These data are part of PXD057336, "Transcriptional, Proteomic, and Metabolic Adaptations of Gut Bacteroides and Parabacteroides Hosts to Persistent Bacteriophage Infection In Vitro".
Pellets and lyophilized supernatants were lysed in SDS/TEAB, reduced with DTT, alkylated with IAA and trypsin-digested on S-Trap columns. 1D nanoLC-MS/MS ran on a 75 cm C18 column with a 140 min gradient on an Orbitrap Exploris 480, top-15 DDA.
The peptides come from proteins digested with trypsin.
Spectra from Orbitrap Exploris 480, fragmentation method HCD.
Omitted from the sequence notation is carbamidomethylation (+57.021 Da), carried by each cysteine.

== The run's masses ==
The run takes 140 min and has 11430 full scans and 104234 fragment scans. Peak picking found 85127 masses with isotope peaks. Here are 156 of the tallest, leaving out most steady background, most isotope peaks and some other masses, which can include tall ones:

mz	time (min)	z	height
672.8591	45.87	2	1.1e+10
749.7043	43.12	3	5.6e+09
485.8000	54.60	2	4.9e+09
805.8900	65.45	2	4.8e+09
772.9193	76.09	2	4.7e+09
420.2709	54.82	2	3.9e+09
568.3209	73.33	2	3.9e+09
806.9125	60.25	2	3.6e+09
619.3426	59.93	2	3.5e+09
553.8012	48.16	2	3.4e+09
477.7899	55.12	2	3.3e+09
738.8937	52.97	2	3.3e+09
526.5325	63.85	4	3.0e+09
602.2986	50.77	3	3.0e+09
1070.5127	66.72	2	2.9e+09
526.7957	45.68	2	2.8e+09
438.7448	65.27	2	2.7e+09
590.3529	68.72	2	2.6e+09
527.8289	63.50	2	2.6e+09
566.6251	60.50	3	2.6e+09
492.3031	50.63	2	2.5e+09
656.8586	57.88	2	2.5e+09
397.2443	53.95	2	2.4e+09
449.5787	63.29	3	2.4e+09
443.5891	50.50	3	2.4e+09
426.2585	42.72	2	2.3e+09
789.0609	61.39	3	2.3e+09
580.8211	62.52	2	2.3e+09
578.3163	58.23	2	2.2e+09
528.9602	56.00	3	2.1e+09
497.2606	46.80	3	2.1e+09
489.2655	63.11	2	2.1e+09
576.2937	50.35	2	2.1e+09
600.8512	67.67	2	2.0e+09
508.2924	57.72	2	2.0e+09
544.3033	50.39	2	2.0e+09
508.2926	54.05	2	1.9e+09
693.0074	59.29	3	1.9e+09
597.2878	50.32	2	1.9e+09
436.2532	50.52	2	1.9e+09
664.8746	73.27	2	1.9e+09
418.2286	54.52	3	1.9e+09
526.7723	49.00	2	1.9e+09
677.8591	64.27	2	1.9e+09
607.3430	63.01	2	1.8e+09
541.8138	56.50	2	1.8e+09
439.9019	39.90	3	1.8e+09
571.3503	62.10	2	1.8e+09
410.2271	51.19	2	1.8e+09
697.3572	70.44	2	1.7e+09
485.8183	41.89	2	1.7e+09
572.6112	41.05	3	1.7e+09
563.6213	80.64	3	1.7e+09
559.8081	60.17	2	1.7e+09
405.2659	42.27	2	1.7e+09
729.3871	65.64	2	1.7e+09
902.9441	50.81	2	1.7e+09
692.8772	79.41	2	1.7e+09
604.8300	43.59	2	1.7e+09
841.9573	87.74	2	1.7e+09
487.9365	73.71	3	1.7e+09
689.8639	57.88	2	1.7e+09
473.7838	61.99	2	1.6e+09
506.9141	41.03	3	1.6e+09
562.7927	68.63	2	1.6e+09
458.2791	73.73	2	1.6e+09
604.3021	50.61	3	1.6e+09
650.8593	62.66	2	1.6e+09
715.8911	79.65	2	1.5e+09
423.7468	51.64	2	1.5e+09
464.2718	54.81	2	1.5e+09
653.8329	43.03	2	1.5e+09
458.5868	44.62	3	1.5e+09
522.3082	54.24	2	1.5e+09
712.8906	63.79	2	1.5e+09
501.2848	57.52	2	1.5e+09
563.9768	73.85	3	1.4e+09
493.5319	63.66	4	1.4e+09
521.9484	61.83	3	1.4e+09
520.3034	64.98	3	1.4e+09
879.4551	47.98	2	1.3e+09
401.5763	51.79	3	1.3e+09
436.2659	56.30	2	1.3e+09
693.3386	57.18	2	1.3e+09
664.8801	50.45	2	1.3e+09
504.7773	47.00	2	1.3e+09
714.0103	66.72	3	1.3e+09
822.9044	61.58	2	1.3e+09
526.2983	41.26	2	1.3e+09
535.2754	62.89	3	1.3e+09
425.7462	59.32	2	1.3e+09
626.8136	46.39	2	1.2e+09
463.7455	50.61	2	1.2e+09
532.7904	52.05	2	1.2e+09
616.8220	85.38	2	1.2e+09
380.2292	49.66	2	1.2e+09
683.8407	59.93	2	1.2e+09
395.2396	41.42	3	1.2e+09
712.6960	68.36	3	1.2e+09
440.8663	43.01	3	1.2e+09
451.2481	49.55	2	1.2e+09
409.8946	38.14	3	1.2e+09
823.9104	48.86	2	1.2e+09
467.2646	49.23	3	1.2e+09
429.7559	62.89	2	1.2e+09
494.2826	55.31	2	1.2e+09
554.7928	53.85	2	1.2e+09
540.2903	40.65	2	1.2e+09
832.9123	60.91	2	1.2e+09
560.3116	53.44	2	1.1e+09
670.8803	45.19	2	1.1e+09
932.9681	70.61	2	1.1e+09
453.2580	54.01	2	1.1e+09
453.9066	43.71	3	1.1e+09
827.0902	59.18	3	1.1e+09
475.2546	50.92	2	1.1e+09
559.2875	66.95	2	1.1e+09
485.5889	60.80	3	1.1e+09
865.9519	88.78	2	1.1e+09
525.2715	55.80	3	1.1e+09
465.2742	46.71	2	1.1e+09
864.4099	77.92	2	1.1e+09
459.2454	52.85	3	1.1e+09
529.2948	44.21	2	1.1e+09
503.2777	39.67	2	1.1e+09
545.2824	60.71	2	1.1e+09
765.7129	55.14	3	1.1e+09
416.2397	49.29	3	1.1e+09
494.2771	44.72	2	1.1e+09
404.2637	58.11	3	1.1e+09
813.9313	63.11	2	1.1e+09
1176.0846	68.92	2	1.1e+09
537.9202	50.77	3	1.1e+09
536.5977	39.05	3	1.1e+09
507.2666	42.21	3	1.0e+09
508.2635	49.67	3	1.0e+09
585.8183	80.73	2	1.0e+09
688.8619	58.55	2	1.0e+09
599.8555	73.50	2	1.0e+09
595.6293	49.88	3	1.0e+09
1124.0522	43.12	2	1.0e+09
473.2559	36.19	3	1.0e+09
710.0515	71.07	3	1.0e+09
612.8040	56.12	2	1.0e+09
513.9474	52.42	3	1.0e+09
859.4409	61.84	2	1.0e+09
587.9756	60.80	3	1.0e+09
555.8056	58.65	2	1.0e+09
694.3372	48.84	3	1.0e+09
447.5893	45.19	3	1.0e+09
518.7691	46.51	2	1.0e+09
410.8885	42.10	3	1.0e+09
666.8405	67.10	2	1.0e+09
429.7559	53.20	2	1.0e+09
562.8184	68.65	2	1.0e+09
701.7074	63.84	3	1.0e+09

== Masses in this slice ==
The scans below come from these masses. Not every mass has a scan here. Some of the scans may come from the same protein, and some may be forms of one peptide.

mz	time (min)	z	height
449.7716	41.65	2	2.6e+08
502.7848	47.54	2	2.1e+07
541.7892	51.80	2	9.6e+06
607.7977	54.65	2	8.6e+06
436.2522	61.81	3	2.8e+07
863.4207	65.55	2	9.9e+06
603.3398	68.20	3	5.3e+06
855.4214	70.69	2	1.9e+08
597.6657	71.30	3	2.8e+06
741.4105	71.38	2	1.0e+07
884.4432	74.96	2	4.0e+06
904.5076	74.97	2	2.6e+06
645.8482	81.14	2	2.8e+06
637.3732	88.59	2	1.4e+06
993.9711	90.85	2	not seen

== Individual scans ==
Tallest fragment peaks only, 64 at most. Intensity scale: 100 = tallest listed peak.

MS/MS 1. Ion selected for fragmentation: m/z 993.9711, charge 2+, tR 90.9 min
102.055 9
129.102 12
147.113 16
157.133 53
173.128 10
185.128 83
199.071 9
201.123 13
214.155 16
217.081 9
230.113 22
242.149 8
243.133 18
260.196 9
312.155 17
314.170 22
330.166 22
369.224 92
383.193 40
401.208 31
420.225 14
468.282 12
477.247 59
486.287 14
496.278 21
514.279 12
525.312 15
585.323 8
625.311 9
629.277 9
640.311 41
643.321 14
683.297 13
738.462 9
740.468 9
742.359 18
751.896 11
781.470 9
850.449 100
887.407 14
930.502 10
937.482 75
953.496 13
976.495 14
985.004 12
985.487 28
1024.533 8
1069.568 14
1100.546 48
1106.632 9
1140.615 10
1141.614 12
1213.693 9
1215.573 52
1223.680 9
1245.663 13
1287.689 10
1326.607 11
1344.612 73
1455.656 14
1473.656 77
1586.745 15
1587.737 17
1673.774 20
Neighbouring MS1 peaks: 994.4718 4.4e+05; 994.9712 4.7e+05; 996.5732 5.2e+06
Assignments: 102.055 (Imm-E), 129.102 (y1-H2O), 147.113 (y1), 157.133 (a2), 173.128 (internal SL-CO), 185.128 (b2), 199.071 (internal ES-H2O), 201.123 (internal SL), 217.081 (internal ES), 243.133 (internal LE), 260.196 (y2), 312.155 (internal LES-H2O), 314.170 (b3), 330.166 (internal LES), 383.193 (b4-H2O), 401.208 (b4), 420.225 (y3), 477.247 (y4), 496.278 (b5-H2O), 514.279 (b5), 625.311 (b6-H2O), 640.311 (y5), 643.321 (b6), 850.449 (y7), 887.407 (b8), 937.482 (y8), 1100.546 (y9), 1215.573 (y10), 1326.607 (y11-H2O), 1344.612 (y11), 1455.656 (y12-H2O), 1473.656 (y12), 1586.745 (y13), 1587.737 (y13 13C), 1673.774 (y14)
Potential peptides:
1. ALESLEEDYSPLYGCLK	firm, 99%

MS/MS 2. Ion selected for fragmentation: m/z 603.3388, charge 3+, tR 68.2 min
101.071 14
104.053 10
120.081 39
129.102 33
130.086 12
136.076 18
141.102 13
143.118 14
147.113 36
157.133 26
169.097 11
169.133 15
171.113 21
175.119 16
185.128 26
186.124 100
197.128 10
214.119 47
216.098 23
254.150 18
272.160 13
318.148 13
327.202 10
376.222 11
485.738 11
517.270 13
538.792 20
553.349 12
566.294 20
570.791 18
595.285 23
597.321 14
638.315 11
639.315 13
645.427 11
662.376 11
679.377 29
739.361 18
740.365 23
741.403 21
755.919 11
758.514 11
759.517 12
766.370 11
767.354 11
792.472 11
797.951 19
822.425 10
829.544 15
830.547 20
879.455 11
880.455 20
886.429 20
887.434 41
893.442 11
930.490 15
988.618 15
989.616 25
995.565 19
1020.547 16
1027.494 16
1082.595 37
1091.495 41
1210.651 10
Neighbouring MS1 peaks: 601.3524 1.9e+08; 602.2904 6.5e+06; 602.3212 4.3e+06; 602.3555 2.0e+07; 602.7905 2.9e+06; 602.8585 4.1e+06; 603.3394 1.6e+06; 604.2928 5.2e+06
Assignments: 101.071 (Imm-Q), 129.102 (y1-H2O), 130.086 (y1-NH3), 147.113 (y1), 186.124 (a2), 214.119 (b2), 254.150 (internal ISA-H2O), 272.160 (internal ISA), 327.202 (b3), 553.349 (y5), 597.321 (y12-NH3++), 662.376 (y13++), 741.403 (y15++), 797.951 (y16++), 995.565 (y10), 1082.595 (y11), 1210.651 (y12)
Potential peptides:
1. NVISALQSGGNTIHGVLK	fair, 65%
2. NVISALQSGGNTLHGVLK	speculative, 20%
Probable second peptide in the scan: IGM(+15.99)FTFDTQK/2 at m/z 602.29, with 171.113 (b2), 318.148 (b3), 376.222 (y3), 638.315 (y5), 739.361 (y6), 886.429 (y7)

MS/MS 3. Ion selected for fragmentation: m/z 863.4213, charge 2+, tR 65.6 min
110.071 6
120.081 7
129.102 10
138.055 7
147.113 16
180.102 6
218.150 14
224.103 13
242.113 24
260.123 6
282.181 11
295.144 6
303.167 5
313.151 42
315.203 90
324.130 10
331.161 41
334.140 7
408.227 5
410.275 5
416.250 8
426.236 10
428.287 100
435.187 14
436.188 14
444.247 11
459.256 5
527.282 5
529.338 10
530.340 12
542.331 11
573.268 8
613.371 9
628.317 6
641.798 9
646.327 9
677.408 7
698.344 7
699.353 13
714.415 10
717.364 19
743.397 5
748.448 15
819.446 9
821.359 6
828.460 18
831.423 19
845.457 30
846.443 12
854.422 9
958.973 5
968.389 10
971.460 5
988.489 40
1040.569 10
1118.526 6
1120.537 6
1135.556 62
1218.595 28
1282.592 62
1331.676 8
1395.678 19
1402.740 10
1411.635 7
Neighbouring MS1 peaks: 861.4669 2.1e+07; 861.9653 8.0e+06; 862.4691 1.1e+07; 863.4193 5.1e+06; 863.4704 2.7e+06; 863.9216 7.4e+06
Assignments: 120.081 (Imm-F), 129.102 (y1-H2O), 147.113 (y1), 218.150 (y2), 242.113 (b3-H2O), 260.123 (b3), 282.181 (internal LPA), 303.167 (a4), 313.151 (b4-H2O), 315.203 (y3), 331.161 (b4), 410.275 (y4-H2O), 416.250 (a5), 426.236 (b5-H2O), 428.287 (y4), 444.247 (b5), 527.282 (b6-CH4SO), 542.331 (y5), 573.268 (b6-H2O), 613.371 (y6), 641.798 (y11++), 698.344 (y12++), 714.415 (y7), 828.460 (y8), 831.423 (prec-CH4SO++), 854.422 (prec-H2O++), 971.460 (y9-NH3), 988.489 (y9), 1118.526 (y10-NH3), 1135.556 (y10), 1218.595 (y11-CH4SO), 1282.592 (y11), 1331.676 (y12-CH4SO), 1395.678 (y12), 1411.635 (b13)
Potential peptides:
1. GTTAIM(+15.99)FCNTANLPAK	firm, 99%

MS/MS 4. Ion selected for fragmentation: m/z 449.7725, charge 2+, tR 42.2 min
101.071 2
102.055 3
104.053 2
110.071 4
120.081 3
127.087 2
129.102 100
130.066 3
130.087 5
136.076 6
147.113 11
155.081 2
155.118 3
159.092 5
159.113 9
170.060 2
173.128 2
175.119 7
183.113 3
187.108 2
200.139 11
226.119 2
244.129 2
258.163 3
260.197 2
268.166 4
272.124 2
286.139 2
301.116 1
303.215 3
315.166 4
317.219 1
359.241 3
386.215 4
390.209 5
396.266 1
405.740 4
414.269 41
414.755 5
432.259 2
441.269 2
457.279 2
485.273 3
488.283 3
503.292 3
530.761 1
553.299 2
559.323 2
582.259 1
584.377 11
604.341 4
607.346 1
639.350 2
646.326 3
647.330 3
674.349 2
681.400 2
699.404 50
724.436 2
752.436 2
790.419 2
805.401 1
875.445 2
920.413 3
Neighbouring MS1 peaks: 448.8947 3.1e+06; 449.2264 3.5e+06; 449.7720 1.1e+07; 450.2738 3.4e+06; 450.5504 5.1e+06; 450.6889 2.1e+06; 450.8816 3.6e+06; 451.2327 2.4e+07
Assignments: 129.102 (y1-H2O), 130.087 (y1-NH3), 147.113 (y1), 183.113 (b2-NH3), 200.139 (b2), 260.197 (y2), 268.166 (internal GIP), 286.139 (internal DGI), 315.166 (b3), 317.219 (y3), 405.740 (y8-NH3++), 414.269 (y4), 457.279 (a5), 485.273 (b5), 584.377 (y6), 639.350 (b7), 681.400 (y7-H2O), 699.404 (y7), 724.436 (a8), 752.436 (b8)
Potential peptides:
1. AKDGIPGLK	firm, 99%
Probable second peptide in the scan: SVDKDMDAEAIR/3 at m/z 450.55, with 175.119 (y1), 187.108 (b2), 359.241 (y3), 488.283 (y4), 559.323 (y5), 674.349 (y6), 920.413 (y8)

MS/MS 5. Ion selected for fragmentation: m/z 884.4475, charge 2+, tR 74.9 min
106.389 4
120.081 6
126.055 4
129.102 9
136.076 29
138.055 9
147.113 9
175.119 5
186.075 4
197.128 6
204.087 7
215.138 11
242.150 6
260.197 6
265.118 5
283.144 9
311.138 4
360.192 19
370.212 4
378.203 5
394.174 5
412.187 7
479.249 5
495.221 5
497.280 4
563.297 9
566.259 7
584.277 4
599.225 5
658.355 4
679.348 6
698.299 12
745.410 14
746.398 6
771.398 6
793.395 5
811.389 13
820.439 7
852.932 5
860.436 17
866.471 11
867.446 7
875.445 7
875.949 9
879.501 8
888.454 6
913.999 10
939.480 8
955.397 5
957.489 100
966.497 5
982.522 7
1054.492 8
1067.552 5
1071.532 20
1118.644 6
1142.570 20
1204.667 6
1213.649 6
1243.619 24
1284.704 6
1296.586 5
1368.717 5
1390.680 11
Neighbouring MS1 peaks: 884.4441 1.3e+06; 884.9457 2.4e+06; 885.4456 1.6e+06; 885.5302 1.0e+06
Assignments: no assignments
Potential peptides: no reliable match

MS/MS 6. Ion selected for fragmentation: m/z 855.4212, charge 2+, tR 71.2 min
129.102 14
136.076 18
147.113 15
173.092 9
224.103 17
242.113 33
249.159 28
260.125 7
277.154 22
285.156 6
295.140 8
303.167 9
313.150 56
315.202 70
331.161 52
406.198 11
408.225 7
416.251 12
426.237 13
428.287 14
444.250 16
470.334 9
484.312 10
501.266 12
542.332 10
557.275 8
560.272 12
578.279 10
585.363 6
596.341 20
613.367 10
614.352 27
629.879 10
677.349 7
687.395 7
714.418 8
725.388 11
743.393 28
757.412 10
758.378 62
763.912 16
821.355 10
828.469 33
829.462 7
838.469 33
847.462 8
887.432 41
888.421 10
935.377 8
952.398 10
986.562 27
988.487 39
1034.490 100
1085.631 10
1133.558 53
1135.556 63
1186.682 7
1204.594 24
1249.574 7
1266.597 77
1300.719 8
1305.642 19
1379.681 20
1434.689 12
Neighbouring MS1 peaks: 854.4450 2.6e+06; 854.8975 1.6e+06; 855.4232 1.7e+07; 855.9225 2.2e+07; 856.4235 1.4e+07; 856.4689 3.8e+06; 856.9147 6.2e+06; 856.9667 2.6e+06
Compared with scan 3, this peptide measures about 16.00 Da lighter. The peaks in common include that scan's y1, y3, y4, y5, y6, y7, y9 and y10. Moved by the same mass: that scan's y11 to 1266.597, y12 to 1379.681.
Assignments: 129.102 (y1-H2O), 147.113 (y1), 173.092 (internal TA), 242.113 (b3-H2O), 260.125 (b3), 303.167 (a4), 313.150 (b4-H2O), 315.202 (y3), 331.161 (b4), 416.251 (a5), 426.237 (b5-H2O), 428.287 (y4), 444.250 (b5), 542.332 (y5), 557.275 (b6-H2O), 596.341 (y6-NH3), 613.367 (y6), 714.418 (y7), 988.487 (y9), 1135.556 (y10), 1249.574 (y11-NH3), 1266.597 (y11), 1379.681 (y12)
Potential peptides:
1. GTTAIMFCNTANLPAK	firm, 99%

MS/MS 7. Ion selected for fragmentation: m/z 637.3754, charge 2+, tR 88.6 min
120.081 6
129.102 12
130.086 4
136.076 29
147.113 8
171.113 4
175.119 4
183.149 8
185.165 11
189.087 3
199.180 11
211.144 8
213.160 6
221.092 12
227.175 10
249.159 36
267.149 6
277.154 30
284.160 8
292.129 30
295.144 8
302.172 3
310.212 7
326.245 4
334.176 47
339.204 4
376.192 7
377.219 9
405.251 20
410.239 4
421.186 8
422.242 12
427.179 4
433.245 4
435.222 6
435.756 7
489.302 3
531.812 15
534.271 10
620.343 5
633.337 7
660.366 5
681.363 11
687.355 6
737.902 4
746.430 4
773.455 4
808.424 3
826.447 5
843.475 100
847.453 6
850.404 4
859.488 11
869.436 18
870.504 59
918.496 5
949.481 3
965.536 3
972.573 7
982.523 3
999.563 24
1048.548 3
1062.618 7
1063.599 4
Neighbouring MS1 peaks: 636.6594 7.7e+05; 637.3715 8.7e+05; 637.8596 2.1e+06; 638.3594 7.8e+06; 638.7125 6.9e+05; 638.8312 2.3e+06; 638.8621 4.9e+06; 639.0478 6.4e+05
Assignments: 129.102 (y1-H2O), 130.086 (y1-NH3), 147.113 (y1), 189.087 (b2), 284.160 (b3-H2O), 302.172 (b3), 489.302 (y5), 859.488 (y8), 972.573 (y9)
Potential peptides:
1. STIIEQIAATVK	good, 90%
Probable second peptide in the scan: YLGVPLVLCNK/2 at m/z 638.36, with 277.154 (b2), 334.176 (b3), 421.186 (y3), 433.245 (b4), 534.271 (y4), 633.337 (y5), 843.475 (y7), 999.563 (y9)

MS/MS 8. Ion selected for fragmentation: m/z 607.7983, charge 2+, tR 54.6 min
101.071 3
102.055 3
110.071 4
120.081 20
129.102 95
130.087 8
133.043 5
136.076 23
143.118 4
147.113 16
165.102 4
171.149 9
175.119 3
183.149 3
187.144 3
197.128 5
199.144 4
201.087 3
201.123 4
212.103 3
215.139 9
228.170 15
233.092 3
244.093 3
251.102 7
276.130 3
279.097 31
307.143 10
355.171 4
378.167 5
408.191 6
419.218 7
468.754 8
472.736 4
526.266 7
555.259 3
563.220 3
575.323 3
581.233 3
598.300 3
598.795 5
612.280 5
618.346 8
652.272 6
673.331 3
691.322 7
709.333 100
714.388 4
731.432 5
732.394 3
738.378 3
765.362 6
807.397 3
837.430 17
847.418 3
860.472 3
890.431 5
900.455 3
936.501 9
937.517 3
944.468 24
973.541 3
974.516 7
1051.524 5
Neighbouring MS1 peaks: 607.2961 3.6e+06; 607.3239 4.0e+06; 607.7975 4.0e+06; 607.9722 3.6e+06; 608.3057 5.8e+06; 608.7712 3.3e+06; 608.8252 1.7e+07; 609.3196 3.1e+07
Assignments: no assignments
Potential peptides: unknown
A peptide near this m/z would explain some peaks: FQQTM(+15.99)ILPDNVDKEK/3 at m/z 607.97, with 147.113 (y1), 618.346 (y5), 652.272 (b5), 732.394 (y6), 765.362 (b6), 847.418 (y7), 944.468 (y8)

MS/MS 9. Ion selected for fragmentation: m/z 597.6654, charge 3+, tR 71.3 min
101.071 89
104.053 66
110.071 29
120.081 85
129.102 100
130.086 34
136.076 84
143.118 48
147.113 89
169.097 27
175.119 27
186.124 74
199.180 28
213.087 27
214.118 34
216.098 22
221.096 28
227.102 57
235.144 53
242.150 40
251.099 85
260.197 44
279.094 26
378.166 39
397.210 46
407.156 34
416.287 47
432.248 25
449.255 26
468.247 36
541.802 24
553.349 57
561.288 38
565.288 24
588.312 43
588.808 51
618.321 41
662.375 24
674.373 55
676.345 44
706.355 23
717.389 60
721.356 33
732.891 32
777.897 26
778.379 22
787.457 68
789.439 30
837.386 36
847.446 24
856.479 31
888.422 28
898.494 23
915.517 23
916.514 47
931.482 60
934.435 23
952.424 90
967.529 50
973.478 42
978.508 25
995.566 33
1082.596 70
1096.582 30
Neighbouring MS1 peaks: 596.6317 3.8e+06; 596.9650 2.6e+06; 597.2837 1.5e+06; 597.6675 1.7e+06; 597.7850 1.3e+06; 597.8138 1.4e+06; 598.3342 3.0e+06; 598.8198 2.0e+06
Assignments: no assignments
Potential peptides: no confident match

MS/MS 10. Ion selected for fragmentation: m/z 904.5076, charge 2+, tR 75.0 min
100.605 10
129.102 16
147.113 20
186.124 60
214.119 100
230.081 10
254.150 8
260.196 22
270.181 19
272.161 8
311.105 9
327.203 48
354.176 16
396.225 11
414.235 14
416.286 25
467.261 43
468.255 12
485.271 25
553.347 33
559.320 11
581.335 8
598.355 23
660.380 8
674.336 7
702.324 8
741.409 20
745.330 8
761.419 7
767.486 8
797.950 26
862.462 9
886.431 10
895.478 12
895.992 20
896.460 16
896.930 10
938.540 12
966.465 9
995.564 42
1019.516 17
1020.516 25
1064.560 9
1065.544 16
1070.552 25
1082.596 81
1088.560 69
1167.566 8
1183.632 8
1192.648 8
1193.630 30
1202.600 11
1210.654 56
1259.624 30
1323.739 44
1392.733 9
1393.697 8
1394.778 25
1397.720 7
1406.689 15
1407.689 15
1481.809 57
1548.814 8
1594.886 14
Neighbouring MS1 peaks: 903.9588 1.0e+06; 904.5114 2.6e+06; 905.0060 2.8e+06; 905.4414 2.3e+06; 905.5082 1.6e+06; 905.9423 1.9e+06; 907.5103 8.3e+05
Assignments: 129.102 (y1-H2O), 147.113 (y1), 186.124 (a2), 214.119 (b2), 254.150 (internal ISA-H2O), 260.196 (y2), 272.161 (internal ISA), 327.203 (b3), 396.225 (b4-H2O), 414.235 (b4), 416.286 (y4), 467.261 (b5-H2O), 485.271 (b5), 553.347 (y5), 581.335 (b6-NH3), 598.355 (b6), 741.409 (y15++), 797.950 (y16++), 895.992 (prec-NH3++), 938.540 (y9), 995.564 (y10), 1082.596 (y11), 1192.648 (y12-H2O), 1193.630 (y12-NH3), 1210.654 (y12), 1323.739 (y13), 1392.733 (b14), 1394.778 (y14), 1481.809 (y15), 1548.814 (b16), 1594.886 (y16)
Potential peptides:
1. NVISALQSGGNTIHGVLK	fair, 75%
2. NVISALQSGGNTLHGVLK	speculative, 25%
Probable second peptide in the scan: IGVMFGNPETTTGGNALK/2 at m/z 903.96, with 270.181 (b3), 559.320 (y6), 761.419 (y8), 862.462 (y9), 1088.560 (y11), 1202.600 (y12), 1259.624 (y13), 1406.689 (y14)

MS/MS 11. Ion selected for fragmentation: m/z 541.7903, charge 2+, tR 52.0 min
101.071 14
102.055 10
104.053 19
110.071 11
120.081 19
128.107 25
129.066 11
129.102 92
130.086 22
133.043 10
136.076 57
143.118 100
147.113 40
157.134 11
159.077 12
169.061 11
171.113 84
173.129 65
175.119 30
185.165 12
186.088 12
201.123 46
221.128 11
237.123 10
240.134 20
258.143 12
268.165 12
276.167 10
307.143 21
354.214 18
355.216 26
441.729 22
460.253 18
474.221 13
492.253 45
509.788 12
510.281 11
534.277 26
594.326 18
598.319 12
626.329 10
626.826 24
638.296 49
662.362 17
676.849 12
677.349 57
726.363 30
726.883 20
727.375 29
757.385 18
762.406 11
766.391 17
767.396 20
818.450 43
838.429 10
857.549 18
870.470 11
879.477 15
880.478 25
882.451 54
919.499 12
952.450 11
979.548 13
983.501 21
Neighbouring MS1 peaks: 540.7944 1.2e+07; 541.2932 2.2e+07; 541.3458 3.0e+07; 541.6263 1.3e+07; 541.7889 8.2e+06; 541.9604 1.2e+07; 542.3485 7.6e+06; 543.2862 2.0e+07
Assignments: 129.102 (y1-H2O), 130.086 (y1-NH3), 136.076 (Imm-Y), 147.113 (y1), 173.129 (a2), 201.123 (b2), 240.134 (b3-H2O), 258.143 (b3), 441.729 (y8++), 492.253 (y9++), 662.362 (y6), 882.451 (y8), 983.501 (y9)
Potential peptides:
1. VTGYDSSIIK	fair, 70%

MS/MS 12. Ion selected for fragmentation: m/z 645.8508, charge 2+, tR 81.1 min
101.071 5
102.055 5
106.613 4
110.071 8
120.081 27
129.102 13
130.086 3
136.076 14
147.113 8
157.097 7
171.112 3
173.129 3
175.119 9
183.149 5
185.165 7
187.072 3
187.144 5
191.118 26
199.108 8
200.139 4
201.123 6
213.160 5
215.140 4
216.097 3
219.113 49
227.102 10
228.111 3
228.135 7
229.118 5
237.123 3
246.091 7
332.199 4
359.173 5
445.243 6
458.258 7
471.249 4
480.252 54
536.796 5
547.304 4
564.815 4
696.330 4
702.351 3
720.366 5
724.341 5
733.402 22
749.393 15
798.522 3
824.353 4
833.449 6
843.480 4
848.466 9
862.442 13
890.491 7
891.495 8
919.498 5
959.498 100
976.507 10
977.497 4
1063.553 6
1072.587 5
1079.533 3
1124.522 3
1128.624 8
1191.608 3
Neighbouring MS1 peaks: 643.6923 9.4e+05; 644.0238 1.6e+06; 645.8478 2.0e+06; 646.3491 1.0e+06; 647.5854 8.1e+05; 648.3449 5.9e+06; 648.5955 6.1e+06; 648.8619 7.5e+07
Assignments: 101.071 (Imm-Q), 102.055 (Imm-E), 120.081 (Imm-F), 175.119 (y1), 191.118 (a2), 199.108 (internal PE-CO), 200.139 (internal VQ-CO), 219.113 (b2), 227.102 (internal PE), 228.135 (internal VQ), 332.199 (b3), 471.249 (y8-H2O++), 480.252 (y8++), 536.796 (y9++), 547.304 (y4), 733.402 (y6), 862.442 (y7), 959.498 (y8), 1072.587 (y9)
Potential peptides:
1. AFIPESVQLMR	good, 90%

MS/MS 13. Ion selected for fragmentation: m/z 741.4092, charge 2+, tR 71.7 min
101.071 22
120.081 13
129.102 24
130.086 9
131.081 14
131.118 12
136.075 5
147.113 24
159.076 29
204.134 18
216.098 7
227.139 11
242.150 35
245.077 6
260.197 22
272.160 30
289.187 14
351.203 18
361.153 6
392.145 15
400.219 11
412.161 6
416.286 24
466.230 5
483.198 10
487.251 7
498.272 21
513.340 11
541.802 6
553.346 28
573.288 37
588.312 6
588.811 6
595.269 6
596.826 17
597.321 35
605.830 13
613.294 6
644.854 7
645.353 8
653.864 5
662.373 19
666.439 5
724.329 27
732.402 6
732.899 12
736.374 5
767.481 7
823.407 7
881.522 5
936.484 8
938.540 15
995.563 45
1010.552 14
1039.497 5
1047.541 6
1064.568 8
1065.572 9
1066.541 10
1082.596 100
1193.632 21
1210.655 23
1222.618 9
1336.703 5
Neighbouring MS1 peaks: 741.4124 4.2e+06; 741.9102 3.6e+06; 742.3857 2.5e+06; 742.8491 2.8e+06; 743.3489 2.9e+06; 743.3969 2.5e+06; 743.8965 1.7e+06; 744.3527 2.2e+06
Assignments: 101.071 (Imm-Q), 129.102 (y1-H2O), 130.086 (y1-NH3), 131.081 (a2), 147.113 (y1), 159.076 (b2), 216.098 (internal QS), 242.150 (internal LQ), 260.197 (y2), 272.160 (b3), 400.219 (b4), 416.286 (y4), 487.251 (b5), 541.802 (y11++), 553.346 (y5), 596.826 (y12-H2O++), 597.321 (y12-NH3++), 605.830 (y12++), 653.864 (y13-NH3++), 662.373 (y13++), 732.402 (prec-H2O++), 732.899 (prec-NH3++), 767.481 (y7), 881.522 (y8), 938.540 (y9), 995.563 (y10), 1065.572 (y11-NH3), 1082.596 (y11), 1193.632 (y12-NH3), 1210.655 (y12), 1222.618 (b13)
Potential peptides:
1. SALQSGGNTLHGVLK	tentative, 50%
2. SALQSGGNTIHGVLK	tentative, 50%

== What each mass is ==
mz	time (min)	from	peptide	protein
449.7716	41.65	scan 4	AKDGIPGLK	Large ribosomal subunit protein uL10 (A0A412Y7T7)
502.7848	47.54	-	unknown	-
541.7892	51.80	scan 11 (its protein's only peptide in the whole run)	VTGYDSSIIK (uncertain)	Uncharacterized protein (A0A7J5NW63), if the peptide is right (rests on one peptide)
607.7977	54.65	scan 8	unknown	-
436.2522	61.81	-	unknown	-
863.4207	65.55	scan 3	GTTAIM(+15.99)FCNTANLPAK	Large ribosomal subunit protein uL10 (A0A412Y7T7)
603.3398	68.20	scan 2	NVISALQSGGNTIHGVLK (I or L uncertain)	Large ribosomal subunit protein uL10 (A0A412Y7T7)
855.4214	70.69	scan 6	GTTAIMFCNTANLPAK	Large ribosomal subunit protein uL10 (A0A412Y7T7)
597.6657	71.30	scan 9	unknown	-
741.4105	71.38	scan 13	SALQSGGNTLHGVLK (I or L uncertain)	Large ribosomal subunit protein uL10 (A0A412Y7T7)
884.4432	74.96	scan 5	unknown	-
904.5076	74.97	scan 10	NVISALQSGGNTIHGVLK (I or L uncertain)	Large ribosomal subunit protein uL10 (A0A412Y7T7)
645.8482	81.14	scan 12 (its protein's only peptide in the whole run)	AFIPESVQLMR	histidine kinase (A0AAQ0LRV7) (rests on one peptide)
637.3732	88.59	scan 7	STIIEQIAATVK	Large ribosomal subunit protein uL10 (A0A412Y7T7)
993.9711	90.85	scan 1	ALESLEEDYSPLYGCLK	Large ribosomal subunit protein uL10 (A0A412Y7T7)

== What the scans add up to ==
- Scans 1, 2, 3, 4, 6, 7, 10 and 13: 6 peptides of Large ribosomal subunit protein uL10 (DWW10_11915, A0A412Y7T7, Bacteroides intestinalis). These scans cover residues 7-18, 61-93, 99-107 and 148-165 of its 173 residues.